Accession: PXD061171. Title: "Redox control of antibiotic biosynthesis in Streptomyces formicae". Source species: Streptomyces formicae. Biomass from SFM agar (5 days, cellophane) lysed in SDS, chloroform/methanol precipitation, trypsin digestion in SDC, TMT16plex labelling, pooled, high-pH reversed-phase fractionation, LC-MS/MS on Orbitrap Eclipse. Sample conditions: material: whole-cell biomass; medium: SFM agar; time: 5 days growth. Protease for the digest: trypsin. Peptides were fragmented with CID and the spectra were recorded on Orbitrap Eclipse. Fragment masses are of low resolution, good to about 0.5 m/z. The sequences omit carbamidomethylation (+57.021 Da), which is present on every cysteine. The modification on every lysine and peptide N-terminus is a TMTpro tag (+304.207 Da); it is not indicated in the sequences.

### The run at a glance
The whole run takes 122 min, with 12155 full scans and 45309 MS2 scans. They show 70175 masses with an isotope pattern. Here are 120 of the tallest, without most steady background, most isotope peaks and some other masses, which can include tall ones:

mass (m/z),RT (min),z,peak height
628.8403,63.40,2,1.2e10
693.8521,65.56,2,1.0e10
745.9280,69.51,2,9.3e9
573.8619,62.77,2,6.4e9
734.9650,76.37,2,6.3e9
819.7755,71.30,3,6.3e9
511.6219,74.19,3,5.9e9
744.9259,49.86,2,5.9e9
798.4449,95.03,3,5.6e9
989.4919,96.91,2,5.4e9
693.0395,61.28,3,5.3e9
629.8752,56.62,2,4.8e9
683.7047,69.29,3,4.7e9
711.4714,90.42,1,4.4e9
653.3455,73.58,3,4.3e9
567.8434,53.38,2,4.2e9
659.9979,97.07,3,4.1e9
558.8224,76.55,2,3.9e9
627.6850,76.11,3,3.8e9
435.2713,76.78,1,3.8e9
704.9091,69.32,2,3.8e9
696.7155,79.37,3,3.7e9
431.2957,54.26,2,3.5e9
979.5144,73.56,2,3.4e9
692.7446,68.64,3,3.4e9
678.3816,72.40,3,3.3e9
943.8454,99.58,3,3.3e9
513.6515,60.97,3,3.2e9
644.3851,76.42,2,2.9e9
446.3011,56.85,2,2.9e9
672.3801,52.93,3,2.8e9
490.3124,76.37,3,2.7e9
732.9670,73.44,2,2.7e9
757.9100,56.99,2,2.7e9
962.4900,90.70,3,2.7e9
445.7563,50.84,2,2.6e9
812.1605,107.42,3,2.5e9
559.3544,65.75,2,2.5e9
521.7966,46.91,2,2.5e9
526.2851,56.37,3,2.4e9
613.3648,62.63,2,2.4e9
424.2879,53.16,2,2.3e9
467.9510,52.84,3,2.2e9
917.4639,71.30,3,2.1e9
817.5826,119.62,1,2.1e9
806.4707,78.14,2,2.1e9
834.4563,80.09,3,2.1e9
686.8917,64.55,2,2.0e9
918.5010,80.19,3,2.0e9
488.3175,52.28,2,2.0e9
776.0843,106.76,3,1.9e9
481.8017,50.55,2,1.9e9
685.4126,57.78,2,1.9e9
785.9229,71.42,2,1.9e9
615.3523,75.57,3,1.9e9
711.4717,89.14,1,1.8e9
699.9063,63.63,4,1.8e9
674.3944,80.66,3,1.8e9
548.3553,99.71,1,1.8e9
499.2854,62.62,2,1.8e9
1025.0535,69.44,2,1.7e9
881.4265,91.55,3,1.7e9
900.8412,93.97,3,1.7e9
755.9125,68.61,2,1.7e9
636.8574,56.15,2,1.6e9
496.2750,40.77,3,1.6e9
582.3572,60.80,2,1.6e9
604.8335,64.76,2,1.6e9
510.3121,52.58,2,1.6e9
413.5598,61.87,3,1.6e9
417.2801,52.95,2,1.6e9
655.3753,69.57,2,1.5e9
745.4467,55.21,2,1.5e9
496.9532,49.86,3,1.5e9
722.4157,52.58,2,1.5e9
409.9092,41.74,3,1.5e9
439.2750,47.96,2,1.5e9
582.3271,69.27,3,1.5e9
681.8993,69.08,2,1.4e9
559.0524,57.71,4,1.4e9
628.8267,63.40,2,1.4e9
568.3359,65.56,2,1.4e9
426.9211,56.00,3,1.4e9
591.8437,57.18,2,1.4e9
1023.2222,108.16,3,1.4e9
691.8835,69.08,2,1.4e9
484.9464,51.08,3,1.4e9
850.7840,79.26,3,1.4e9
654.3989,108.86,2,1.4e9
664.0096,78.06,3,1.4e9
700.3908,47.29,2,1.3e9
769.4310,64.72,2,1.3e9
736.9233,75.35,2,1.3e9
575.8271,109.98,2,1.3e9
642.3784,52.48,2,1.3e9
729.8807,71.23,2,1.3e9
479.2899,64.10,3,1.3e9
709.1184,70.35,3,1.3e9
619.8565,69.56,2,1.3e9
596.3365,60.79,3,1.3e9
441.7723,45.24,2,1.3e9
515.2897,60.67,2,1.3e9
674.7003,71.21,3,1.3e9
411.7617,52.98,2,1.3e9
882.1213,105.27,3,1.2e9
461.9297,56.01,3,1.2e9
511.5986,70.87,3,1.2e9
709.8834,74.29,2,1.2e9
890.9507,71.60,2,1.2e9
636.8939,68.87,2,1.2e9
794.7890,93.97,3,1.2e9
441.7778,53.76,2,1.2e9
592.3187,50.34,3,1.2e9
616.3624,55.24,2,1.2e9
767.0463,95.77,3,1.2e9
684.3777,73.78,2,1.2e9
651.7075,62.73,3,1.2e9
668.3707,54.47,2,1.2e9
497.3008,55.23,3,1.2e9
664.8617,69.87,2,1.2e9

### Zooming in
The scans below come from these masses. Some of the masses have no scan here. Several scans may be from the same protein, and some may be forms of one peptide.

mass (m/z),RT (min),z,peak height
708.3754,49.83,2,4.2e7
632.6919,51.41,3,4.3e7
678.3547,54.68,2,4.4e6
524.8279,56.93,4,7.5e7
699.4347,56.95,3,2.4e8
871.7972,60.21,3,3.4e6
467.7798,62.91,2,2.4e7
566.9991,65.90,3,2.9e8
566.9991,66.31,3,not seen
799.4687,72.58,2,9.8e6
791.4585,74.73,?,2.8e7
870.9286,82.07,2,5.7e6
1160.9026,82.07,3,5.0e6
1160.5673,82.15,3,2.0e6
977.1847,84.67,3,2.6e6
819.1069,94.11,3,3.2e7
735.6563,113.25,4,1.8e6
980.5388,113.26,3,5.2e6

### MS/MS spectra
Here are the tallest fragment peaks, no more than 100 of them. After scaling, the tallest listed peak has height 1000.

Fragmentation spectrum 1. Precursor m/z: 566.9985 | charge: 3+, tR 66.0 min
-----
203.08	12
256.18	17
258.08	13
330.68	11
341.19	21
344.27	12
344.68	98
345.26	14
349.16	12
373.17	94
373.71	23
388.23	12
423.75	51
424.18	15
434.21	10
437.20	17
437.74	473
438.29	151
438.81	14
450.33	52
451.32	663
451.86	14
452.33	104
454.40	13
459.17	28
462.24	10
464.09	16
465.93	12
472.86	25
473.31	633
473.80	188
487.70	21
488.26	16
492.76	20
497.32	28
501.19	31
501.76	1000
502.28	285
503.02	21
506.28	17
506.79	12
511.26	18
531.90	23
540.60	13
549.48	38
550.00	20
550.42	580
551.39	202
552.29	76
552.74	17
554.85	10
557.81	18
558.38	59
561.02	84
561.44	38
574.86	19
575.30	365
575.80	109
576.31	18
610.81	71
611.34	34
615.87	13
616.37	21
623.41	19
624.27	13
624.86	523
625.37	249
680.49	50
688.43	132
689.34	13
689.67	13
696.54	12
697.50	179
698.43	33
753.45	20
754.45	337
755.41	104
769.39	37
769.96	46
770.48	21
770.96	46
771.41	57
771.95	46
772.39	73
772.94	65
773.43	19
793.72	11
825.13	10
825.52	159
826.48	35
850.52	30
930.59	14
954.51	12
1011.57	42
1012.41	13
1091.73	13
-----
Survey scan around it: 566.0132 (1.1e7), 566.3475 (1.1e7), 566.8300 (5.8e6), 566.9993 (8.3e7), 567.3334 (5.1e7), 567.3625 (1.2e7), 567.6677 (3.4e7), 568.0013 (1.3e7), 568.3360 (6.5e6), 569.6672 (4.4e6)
Labelled peaks: {"344.68": "b3++", "373.17": "b4++", "437.74": "b5++", "451.32": "y1", "473.31": "b6++", "492.76": "b7-H2O++", "497.32": "y7-H2O++", "501.76": "b7++", "550.42": "y2", "561.02": "prec-H2O+++", "575.80": "b8++", "680.49": "y3-NH3", "688.43": "b3", "689.34": "b3 13C", "697.50": "y3", "698.43": "y3 13C", "754.45": "y4", "755.41": "y4 13C", "825.52": "y5", "826.48": "y5 13C", "1011.57": "y7", "1012.41": "y7 13C"}
Top candidate: FVHGEAGFVK
Posterior probability: 0.99

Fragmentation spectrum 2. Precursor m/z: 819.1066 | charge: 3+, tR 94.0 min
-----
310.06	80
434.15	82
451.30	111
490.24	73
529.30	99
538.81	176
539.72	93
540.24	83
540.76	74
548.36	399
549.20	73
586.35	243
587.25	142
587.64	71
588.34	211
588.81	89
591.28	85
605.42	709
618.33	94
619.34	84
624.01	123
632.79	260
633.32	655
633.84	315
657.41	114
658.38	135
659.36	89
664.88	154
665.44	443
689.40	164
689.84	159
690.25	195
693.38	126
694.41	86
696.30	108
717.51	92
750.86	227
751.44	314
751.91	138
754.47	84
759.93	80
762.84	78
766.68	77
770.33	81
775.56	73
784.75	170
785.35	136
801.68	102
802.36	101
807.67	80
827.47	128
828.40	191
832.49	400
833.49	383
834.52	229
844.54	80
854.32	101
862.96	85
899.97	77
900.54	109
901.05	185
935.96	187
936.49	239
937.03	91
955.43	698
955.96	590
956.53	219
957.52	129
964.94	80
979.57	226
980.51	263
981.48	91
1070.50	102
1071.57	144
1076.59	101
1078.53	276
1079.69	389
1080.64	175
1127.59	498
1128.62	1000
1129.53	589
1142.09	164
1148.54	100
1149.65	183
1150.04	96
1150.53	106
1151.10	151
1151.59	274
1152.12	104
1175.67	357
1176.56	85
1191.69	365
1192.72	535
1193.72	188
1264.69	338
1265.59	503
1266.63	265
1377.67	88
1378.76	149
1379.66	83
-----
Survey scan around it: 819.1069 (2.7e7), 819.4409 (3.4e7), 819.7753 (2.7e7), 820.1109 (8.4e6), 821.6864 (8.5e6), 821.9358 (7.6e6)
Labelled peaks: {"490.24": "b6++", "529.30": "y4", "586.35": "y5", "618.33": "b3", "632.79": "y12++", "657.41": "y6", "664.88": "b9++", "689.40": "y13++", "693.38": "b10++", "717.51": "b4", "750.86": "b11++", "770.33": "y7", "827.47": "y8", "832.49": "b5", "899.97": "b14++", "955.43": "y9 or y18++", "979.57": "b6", "1070.50": "y10", "1078.53": "b7", "1127.59": "y11", "1191.69": "b8", "1264.69": "y12", "1377.67": "y13"}
Top candidate: ELAVDFVIHGDQGLAGPWAR
Posterior probability: 0.99

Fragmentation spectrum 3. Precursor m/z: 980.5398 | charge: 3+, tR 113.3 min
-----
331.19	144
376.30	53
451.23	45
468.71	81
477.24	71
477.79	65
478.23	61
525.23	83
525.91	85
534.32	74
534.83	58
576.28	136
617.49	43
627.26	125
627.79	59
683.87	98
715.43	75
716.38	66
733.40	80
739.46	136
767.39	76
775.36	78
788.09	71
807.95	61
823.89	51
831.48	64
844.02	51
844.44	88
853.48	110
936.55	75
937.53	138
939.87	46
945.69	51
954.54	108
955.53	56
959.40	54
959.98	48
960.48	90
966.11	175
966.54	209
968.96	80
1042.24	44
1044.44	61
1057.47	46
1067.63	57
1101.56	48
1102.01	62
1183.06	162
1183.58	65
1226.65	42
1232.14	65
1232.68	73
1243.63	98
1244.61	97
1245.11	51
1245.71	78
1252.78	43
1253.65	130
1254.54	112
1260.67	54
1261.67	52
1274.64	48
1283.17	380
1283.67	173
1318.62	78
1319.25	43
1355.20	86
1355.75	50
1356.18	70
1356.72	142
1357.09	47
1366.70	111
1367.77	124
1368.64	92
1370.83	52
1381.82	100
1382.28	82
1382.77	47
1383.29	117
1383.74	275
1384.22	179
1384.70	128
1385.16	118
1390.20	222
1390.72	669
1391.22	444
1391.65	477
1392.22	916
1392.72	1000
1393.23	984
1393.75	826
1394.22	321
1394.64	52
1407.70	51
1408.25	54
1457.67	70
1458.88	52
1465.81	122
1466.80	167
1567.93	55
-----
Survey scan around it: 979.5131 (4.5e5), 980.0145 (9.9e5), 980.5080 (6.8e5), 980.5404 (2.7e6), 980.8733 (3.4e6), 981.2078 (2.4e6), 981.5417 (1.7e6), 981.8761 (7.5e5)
Labelled peaks: {"331.19": "y2", "376.30": "b1", "477.24": "b2", "576.28": "b3", "683.87": "b10++", "715.43": "y6-H2O", "733.40": "y6", "739.46": "b4", "844.02": "y15++", "853.48": "b5", "936.55": "b6-H2O", "954.54": "b6", "955.53": "b6 13C", "1067.63": "b7", "1183.06": "y21++", "1232.14": "y22++", "1243.63": "y11-NH3", "1253.65": "b9", "1254.54": "b9 13C", "1260.67": "y11", "1261.67": "y11 13C", "1283.17": "y23++", "1356.72": "y12-NH3", "1366.70": "b10", "1383.74": "b23++", "1465.81": "b11"}
Top candidate: ATVYNTLGELVTLGEVLEVSTDRR
Posterior probability: 0.99

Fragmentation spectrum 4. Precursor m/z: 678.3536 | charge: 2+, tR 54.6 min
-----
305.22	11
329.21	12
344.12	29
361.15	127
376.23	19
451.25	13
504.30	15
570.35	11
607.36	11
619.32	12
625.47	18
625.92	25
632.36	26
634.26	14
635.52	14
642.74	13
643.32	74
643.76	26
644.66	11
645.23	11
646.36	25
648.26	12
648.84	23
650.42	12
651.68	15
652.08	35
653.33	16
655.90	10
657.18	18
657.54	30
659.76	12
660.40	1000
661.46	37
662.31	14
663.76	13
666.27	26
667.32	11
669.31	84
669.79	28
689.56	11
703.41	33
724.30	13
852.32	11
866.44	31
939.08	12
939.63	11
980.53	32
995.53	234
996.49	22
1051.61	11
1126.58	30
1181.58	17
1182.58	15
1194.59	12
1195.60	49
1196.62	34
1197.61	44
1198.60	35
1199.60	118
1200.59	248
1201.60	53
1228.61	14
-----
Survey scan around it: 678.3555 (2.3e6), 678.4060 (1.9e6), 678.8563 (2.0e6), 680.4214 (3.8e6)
Labelled peaks: {"344.12": "y2-NH3", "361.15": "y2", "632.36": "b3", "669.31": "prec-H2O++", "703.41": "b4", "866.44": "b5", "980.53": "y7", "995.53": "b6", "996.49": "b6 13C"}
Top candidate: AQQAYEWR
Posterior probability: 0.99

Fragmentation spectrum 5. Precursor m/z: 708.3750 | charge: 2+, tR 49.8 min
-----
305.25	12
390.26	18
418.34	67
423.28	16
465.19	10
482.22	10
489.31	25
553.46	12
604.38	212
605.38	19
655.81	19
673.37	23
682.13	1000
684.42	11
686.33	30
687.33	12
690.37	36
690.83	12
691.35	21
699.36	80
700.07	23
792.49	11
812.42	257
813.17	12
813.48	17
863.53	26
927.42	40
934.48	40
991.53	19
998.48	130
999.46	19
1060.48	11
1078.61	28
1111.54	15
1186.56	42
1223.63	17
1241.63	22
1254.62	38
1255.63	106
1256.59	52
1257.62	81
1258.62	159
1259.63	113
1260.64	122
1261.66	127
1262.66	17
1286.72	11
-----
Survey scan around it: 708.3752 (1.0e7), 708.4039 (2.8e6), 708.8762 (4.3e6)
Labelled peaks: {"418.34": "b1", "482.22": "y4", "489.31": "b2", "604.38": "b3", "605.38": "b3 13C", "673.37": "b4-H2O", "699.36": "prec-H2O++", "792.49": "b5", "812.42": "y8", "863.53": "b6", "927.42": "y9", "934.48": "b7", "991.53": "b8", "998.48": "y10", "999.46": "y10 13C", "1078.61": "b9", "1223.63": "b10-H2O", "1241.63": "b10"}
Top candidate: LADSTAAGSYR
Posterior probability: 0.99

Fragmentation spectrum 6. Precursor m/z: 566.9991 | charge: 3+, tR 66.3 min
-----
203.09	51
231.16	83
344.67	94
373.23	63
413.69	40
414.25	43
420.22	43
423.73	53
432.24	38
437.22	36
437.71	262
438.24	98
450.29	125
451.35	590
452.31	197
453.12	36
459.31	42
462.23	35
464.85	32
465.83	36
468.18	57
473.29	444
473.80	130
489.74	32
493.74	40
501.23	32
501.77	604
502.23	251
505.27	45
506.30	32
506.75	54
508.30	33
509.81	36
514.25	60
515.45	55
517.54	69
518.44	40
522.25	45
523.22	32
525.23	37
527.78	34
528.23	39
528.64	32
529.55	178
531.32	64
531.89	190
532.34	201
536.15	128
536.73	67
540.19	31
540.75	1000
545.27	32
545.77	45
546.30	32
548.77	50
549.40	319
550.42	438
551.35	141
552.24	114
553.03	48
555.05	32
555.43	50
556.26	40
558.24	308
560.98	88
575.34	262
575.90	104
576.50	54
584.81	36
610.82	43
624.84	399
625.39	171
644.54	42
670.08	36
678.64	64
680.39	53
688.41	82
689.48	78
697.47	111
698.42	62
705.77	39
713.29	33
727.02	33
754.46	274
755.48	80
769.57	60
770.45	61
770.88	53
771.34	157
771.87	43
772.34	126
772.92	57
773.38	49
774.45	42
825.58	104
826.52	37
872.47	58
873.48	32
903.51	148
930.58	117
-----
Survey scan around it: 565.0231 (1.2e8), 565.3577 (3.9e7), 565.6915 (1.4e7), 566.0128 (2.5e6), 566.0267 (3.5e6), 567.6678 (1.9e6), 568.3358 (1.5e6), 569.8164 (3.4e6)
The same precursor as scan 1 and at about the same time. Shared peaks include scan 1's b5++, b6++, b7++, y1, y2, y3, y4 and y5.
Labelled peaks: {"344.67": "b3++", "437.71": "b5++", "451.35": "y1", "473.29": "b6++", "501.77": "b7++", "532.34": "y2-H2O", "550.42": "y2", "560.98": "prec-H2O+++", "624.84": "b9++ or y9++", "688.41": "b3", "697.47": "y3", "698.42": "y3 13C", "754.46": "y4", "755.48": "y4 13C", "825.58": "y5", "826.52": "y5 13C"}
Top candidate: FVHGEAGFVK
Posterior probability: 0.99

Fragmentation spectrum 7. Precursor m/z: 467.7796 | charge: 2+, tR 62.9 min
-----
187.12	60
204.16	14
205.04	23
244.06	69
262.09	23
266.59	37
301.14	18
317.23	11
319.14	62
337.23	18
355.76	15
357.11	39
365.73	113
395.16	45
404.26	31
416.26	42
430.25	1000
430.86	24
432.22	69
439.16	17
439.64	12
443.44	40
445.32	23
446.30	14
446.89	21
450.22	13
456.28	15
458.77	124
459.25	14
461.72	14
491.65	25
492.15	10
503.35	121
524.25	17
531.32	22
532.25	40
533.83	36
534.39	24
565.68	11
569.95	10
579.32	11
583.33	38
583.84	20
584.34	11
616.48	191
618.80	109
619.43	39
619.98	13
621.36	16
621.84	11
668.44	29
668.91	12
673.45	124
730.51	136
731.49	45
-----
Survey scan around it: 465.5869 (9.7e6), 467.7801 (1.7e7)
Labelled peaks: {"187.12": "y2-H2O", "205.04": "y2", "244.06": "y3-H2O", "262.09": "y3", "319.14": "y4", "404.26": "b1", "432.22": "y5", "458.77": "prec-H2O++", "503.35": "b2", "531.32": "y6", "616.48": "b3", "673.45": "b4", "730.51": "b5", "731.49": "b5 13C"}
Top candidate: VVLGGEG
Posterior probability: 0.99

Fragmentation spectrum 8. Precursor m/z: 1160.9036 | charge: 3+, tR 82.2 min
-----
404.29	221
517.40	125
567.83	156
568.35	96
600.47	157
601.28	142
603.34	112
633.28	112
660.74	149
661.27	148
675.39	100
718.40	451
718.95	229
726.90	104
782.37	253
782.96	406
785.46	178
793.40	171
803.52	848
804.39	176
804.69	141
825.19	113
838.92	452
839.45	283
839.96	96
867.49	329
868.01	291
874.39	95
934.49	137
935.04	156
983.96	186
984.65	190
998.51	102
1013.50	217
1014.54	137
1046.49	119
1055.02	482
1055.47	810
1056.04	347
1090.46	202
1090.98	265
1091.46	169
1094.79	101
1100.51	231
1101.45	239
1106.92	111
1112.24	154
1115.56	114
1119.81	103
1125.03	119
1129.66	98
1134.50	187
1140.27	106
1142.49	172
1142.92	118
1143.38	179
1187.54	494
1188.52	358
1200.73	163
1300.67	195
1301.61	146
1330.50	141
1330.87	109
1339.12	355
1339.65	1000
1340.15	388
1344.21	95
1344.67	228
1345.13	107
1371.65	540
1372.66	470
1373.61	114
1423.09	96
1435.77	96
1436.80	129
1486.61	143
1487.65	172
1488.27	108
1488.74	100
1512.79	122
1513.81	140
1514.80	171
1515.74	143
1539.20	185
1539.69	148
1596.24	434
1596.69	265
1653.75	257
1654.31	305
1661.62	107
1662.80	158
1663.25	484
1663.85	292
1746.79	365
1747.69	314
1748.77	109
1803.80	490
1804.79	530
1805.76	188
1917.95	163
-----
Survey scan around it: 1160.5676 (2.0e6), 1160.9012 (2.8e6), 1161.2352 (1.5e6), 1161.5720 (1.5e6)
Labelled peaks: {"404.29": "b1", "517.40": "b2", "567.83": "b8++", "603.34": "b9++", "675.39": "b4", "718.40": "b11++", "782.37": "b12++", "785.46": "b5-H2O", "793.40": "y7", "803.52": "b5", "804.39": "b5 13C", "838.92": "b13++", "867.49": "b14++", "874.39": "y16++", "1013.50": "y9", "1014.54": "y9 13C", "1055.47": "b17++", "1090.46": "b18++", "1100.51": "y10", "1187.54": "y11", "1188.52": "y11 13C", "1300.67": "y12", "1301.61": "y12 13C", "1339.12": "y25++", "1344.21": "b23++", "1371.65": "y13", "1372.66": "y13 13C", "1435.77": "b11", "1486.61": "y14", "1487.65": "b26++", "1539.20": "y29++", "1596.24": "b28++", "1653.75": "b29++", "1746.79": "y16", "1747.69": "y16 13C", "1803.80": "y17", "1804.79": "y17 13C"}
Top candidate: VLGTQPPHADDQLGPYDALSSGYSSLTDDR isolated at M+1
Posterior probability: 0.95

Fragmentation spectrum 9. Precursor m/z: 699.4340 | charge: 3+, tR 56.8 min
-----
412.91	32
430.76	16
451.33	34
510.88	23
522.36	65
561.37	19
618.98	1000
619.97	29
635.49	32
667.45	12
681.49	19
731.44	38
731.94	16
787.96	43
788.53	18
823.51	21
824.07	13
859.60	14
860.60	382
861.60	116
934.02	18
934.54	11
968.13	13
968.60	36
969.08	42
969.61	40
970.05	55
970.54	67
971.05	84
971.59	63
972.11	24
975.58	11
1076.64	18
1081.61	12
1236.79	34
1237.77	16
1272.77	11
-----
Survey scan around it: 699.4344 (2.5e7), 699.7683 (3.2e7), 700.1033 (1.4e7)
Labelled peaks: {"412.91": "b2++", "451.33": "y1", "510.88": "b4++", "522.36": "y2", "618.98": "b6++", "635.49": "y3", "731.44": "b8++", "787.96": "b9++", "823.51": "b10++", "860.60": "y5", "861.60": "y5 13C", "975.58": "y6", "1076.64": "y7", "1236.79": "b6", "1237.77": "b6 13C", "1272.77": "y9"}
Top candidate: SKPVTDPQLAK
Posterior probability: 0.99

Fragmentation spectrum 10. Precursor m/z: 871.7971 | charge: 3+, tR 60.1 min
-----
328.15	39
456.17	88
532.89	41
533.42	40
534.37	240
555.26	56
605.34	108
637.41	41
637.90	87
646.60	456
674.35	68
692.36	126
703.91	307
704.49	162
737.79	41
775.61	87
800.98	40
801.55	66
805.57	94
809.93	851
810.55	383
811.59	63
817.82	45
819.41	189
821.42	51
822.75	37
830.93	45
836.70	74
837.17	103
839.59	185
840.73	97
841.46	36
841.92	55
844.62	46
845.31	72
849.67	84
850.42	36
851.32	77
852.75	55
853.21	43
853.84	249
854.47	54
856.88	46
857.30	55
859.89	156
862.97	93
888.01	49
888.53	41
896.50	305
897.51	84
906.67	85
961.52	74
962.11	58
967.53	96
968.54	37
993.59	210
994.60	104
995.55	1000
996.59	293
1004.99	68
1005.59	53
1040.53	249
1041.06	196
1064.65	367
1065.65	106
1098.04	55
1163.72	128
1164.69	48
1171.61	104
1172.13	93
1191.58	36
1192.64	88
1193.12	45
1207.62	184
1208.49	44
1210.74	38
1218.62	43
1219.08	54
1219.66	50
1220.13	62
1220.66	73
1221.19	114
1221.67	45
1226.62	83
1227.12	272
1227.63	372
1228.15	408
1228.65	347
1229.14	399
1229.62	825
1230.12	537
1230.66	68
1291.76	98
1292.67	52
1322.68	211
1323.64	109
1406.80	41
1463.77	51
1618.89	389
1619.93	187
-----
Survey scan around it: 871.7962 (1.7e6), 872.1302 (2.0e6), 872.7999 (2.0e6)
Labelled peaks: {"532.89": "y7++", "534.37": "b2", "605.34": "b3", "646.60": "y9++", "674.35": "b4-H2O", "692.36": "b4", "703.91": "y10++", "704.49": "y3", "775.61": "b12++", "800.98": "y12-H2O++", "805.57": "y4", "809.93": "y12++", "821.42": "b5-H2O", "839.59": "b5", "840.73": "b5 13C", "854.47": "b14++", "859.89": "y13++", "888.01": "y14++", "896.50": "b6", "897.51": "b6 13C", "906.67": "y5", "961.52": "y15++", "967.53": "a7", "993.59": "y6", "994.60": "y6 13C", "995.55": "b7", "996.59": "b7 13C", "1004.99": "y16++", "1040.53": "y17++", "1064.65": "y7", "1065.65": "y7 13C", "1098.04": "y18++", "1163.72": "y8", "1164.69": "y8 13C", "1171.61": "b17++", "1207.62": "b9", "1208.49": "b9 13C", "1220.13": "b18++", "1291.76": "y9", "1292.67": "y9 13C", "1322.68": "b10", "1323.64": "b10 13C", "1406.80": "y10", "1618.89": "y12", "1619.93": "y12 13C"}
Top candidate: NDASFGVPDDQVASTTKPR
Posterior probability: 0.99

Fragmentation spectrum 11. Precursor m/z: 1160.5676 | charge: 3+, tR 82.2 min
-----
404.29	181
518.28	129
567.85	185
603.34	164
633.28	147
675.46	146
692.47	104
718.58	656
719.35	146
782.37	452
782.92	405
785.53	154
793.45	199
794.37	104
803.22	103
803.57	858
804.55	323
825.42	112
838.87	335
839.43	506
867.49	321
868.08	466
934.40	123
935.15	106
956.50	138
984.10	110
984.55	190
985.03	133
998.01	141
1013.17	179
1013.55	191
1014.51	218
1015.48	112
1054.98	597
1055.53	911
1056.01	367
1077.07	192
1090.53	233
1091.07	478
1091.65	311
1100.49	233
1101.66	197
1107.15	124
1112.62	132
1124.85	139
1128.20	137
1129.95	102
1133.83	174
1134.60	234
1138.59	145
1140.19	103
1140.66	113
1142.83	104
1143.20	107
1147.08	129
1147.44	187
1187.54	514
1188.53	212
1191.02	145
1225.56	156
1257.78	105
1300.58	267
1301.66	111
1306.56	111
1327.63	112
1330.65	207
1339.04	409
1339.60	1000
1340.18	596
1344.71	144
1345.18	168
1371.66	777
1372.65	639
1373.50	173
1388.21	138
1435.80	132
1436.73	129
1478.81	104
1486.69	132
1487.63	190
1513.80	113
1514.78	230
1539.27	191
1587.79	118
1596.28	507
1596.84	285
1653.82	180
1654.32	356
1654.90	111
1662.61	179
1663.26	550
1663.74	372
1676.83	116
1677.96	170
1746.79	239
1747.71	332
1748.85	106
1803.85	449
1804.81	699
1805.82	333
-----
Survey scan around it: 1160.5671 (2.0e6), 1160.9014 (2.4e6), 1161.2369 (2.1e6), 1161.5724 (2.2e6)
Labelled peaks: {"404.29": "b1", "567.85": "b8++", "603.34": "b9++", "675.46": "b4", "718.58": "b11++", "782.37": "b12++", "785.53": "b5-H2O", "793.45": "y7", "794.37": "y7 13C", "803.57": "b5", "804.55": "b5 13C", "825.42": "y15++", "839.43": "b13++", "867.49": "b14++", "956.50": "y8", "1013.55": "y9", "1054.98": "b17++", "1090.53": "b18++", "1100.49": "y10", "1101.66": "y10 13C", "1134.60": "b8", "1147.44": "b19++", "1187.54": "y11", "1188.53": "y11 13C", "1191.02": "b20++", "1300.58": "y12", "1301.66": "y12 13C", "1339.60": "y25++", "1371.66": "y13", "1372.65": "y13 13C", "1435.80": "b11", "1436.73": "b11 13C", "1478.81": "b26-H2O++", "1486.69": "y14", "1487.63": "b26++", "1596.28": "b28++", "1676.83": "b13", "1746.79": "y16", "1803.85": "y17"}
Top candidate: VLGTQPPHADDQLGPYDALSSGYSSLTDDR
Posterior probability: 0.99

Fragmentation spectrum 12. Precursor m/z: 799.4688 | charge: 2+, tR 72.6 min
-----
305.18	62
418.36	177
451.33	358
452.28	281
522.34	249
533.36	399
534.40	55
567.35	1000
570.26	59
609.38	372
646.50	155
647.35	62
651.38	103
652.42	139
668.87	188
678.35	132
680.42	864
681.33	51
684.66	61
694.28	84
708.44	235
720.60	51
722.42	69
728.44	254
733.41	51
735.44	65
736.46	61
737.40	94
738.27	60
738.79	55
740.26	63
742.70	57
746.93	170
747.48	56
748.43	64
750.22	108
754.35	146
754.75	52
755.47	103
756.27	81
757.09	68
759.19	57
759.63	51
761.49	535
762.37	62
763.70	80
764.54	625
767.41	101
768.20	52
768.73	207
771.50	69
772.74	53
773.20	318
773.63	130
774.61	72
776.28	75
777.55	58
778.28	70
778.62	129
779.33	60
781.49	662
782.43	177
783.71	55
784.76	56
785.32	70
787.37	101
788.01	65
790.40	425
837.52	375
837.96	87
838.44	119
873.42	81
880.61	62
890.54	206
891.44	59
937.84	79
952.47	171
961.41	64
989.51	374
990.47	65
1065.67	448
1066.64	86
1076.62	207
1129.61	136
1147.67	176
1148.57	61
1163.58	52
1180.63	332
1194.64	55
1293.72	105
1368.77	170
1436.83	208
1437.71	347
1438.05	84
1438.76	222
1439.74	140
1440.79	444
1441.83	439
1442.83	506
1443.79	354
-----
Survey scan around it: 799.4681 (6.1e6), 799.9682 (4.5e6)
Labelled peaks: {"418.36": "b1", "451.33": "y1", "522.34": "y2", "533.36": "b2", "534.40": "b2 13C", "609.38": "y3", "646.50": "b3", "647.35": "b3 13C", "708.44": "y4", "733.41": "a4", "761.49": "b4", "762.37": "b4 13C", "790.40": "prec-H2O++", "837.52": "y5", "890.54": "b5", "891.44": "b5 13C", "952.47": "y6", "989.51": "b6", "990.47": "b6 13C", "1065.67": "y7", "1066.64": "y7 13C", "1076.62": "b7", "1129.61": "b8-H2O", "1147.67": "b8", "1148.57": "b8 13C", "1163.58": "y8-NH3", "1180.63": "y8"}
Top candidate: LDLDEVSAK
Posterior probability: 0.99

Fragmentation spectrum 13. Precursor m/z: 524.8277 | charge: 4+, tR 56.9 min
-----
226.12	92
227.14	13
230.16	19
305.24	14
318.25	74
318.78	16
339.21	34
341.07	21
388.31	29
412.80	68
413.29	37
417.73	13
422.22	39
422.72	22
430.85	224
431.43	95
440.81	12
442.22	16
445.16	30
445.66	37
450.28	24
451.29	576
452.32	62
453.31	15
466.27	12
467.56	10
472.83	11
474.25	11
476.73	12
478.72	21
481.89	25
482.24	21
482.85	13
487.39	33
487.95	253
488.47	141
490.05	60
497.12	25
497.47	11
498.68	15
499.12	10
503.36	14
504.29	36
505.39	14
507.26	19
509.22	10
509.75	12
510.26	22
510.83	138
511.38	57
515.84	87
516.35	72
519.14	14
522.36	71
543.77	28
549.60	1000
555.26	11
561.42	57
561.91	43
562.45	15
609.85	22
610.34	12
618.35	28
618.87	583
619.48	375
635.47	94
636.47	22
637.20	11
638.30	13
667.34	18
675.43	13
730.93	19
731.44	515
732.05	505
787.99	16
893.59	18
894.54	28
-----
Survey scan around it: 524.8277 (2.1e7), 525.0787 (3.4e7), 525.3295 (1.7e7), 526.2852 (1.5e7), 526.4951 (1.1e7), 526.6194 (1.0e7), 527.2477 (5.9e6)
Same neutral mass as scan 9, in a different charge state and at about the same time. The peaks in common include that scan's b2++, b4++, b6++, b8++, y1, y2 and y3.
Labelled peaks: {"226.12": "y1++", "412.80": "b2++", "430.85": "y5++", "451.29": "y1", "452.32": "y1 13C", "488.47": "y6++", "510.83": "b4++", "522.36": "y2", "561.42": "b5++", "618.87": "b6++", "635.47": "y3", "636.47": "y3 13C", "731.44": "b8++"}
Top candidate: SKPVTDPQLAK
Posterior probability: 0.99

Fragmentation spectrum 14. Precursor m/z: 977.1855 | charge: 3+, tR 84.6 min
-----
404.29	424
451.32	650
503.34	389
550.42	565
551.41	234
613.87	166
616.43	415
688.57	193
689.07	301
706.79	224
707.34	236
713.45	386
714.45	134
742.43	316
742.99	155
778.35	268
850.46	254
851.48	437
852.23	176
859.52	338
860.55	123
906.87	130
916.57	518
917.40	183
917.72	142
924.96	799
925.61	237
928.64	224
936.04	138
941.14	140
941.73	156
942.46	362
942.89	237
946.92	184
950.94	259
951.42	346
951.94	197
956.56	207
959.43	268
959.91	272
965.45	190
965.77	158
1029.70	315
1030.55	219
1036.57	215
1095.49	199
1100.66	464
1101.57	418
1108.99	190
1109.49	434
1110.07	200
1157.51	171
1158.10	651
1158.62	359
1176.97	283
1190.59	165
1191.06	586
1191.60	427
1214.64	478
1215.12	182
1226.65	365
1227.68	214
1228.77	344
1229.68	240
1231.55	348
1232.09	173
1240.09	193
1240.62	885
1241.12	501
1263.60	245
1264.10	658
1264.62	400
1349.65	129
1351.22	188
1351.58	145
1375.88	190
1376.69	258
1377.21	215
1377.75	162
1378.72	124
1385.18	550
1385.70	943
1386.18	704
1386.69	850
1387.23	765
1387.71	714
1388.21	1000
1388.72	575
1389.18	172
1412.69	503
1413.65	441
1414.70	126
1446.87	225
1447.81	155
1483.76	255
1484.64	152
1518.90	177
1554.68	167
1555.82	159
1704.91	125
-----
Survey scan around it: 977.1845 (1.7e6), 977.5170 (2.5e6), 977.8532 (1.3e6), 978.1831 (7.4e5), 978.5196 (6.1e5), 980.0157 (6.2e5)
Against scan 7, this peptide measures about 1994.99 Da heavier. Shared peaks include scan 7's b1, b2 and b3.
Labelled peaks: {"404.29": "b1", "451.32": "y1", "503.34": "b2", "550.42": "y2", "551.41": "y2 13C", "613.87": "y7++", "616.43": "b3", "688.57": "b11++", "713.45": "y3", "714.45": "y3 13C", "742.43": "y10++", "778.35": "y11++", "850.46": "y4", "851.48": "y12++", "859.52": "b6", "860.55": "b6 13C", "916.57": "b7", "917.40": "b7 13C", "951.42": "y14++", "965.45": "y5", "1029.70": "b8", "1030.55": "b8 13C", "1100.66": "b9 or y17++", "1109.49": "b19++", "1157.51": "y19++", "1191.06": "b20++", "1226.65": "y7", "1227.68": "y7 13C", "1228.77": "b10", "1229.68": "b10 13C", "1240.09": "b21++", "1264.10": "y21++", "1375.88": "b11", "1412.69": "y9", "1413.65": "y9 13C", "1446.87": "b12", "1447.81": "b12 13C", "1483.76": "y10", "1484.64": "y10 13C", "1554.68": "y11", "1555.82": "y11 13C"}
Top candidate: VVLGGEGLAQFAAGECTDHYVK
Posterior probability: 0.99

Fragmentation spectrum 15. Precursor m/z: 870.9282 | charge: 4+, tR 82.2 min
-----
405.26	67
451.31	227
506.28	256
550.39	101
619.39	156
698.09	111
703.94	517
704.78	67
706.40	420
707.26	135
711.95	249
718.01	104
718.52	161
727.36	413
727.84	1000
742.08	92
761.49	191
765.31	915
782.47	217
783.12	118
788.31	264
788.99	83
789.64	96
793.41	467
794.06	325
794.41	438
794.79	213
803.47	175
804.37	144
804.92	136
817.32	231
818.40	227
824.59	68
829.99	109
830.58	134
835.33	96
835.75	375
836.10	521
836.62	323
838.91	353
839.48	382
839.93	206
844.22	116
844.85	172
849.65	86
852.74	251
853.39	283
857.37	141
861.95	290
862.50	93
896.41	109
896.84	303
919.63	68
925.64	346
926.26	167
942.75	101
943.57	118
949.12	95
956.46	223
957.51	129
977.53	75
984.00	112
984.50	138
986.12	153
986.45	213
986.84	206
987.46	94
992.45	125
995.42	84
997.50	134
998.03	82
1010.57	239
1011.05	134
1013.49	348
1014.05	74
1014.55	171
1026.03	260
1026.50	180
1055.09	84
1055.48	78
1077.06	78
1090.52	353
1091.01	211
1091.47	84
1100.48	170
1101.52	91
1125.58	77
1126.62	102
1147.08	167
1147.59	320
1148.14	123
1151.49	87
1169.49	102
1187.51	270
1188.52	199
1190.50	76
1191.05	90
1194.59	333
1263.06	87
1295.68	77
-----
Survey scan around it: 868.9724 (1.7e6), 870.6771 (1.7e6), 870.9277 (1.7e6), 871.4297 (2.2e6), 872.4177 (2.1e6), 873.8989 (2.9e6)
Labelled peaks: {"405.26": "y3", "506.28": "y4", "619.39": "y5", "706.40": "y6", "707.26": "y6 13C", "718.52": "b11++", "782.47": "b12++", "793.41": "y7", "803.47": "b5", "838.91": "b13++", "956.46": "y8", "957.51": "y8 13C", "997.50": "b16++ or b7", "1013.49": "y9", "1014.05": "y19-H2O++", "1055.09": "b17++", "1090.52": "b18++", "1100.48": "y10", "1101.52": "y10 13C", "1147.59": "b19++", "1169.49": "y11-H2O", "1187.51": "y11", "1188.52": "y11 13C", "1190.50": "b20++"}
Top candidate: VLGTQPPHADDQLGPYDALSSGYSSLTDDR isolated at M+1
Posterior probability: 0.98

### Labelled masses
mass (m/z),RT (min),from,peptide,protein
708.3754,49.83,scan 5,LADSTAAGSYR,Putative penicillin acylase (A0A291Q500)
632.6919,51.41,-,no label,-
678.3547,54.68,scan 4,AQQAYEWR,Putative penicillin acylase (A0A291Q500)
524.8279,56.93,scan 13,SKPVTDPQLAK,Putative penicillin acylase (A0A291Q500)
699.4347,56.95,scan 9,SKPVTDPQLAK,Putative penicillin acylase (A0A291Q500)
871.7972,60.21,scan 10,NDASFGVPDDQVASTTKPR,Putative penicillin acylase (A0A291Q500)
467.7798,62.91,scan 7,VVLGGEG,Iron utilization protein (A0A291Q3Y7)
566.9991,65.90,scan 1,FVHGEAGFVK,Iron utilization protein (A0A291Q3Y7)
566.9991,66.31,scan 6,FVHGEAGFVK,Iron utilization protein (A0A291Q3Y7)
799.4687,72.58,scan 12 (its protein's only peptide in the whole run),LDLDEVSAK,Pyridoxamine 5'-phosphate oxidase (A0A291Q3L3) (rests on one peptide)
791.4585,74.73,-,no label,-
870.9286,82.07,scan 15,VLGTQPPHADDQLGPYDALSSGYSSLTDDR isolated at M+1,Putative penicillin acylase (A0A291Q500)
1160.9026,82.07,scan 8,VLGTQPPHADDQLGPYDALSSGYSSLTDDR isolated at M+1,Putative penicillin acylase (A0A291Q500)
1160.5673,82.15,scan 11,VLGTQPPHADDQLGPYDALSSGYSSLTDDR,Putative penicillin acylase (A0A291Q500)
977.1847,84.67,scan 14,VVLGGEGLAQFAAGECTDHYVK,Iron utilization protein (A0A291Q3Y7)
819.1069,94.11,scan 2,ELAVDFVIHGDQGLAGPWAR,Iron utilization protein (A0A291Q3Y7)
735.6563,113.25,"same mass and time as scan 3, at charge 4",ATVYNTLGELVTLGEVLEVSTDRR,"Transcriptional regulator, FUR family (A0A291QF63)"
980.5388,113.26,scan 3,ATVYNTLGELVTLGEVLEVSTDRR,"Transcriptional regulator, FUR family (A0A291QF63)"

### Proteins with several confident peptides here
- Scans 1, 2, 6, 7 and 14: 4 peptides of Iron utilization protein (KY5_1423, A0A291Q3Y7). These scans cover residues 30-51, 96-115 and 218-227 of its 278 residues.
- Scans 4, 5, 8, 9, 10, 11, 13 and 15: 5 peptides of Putative penicillin acylase (KY5_1558c, A0A291Q500). These scans cover residues 76-105, 111-129, 532-542, 642-649 and 747-757 of its 945 residues.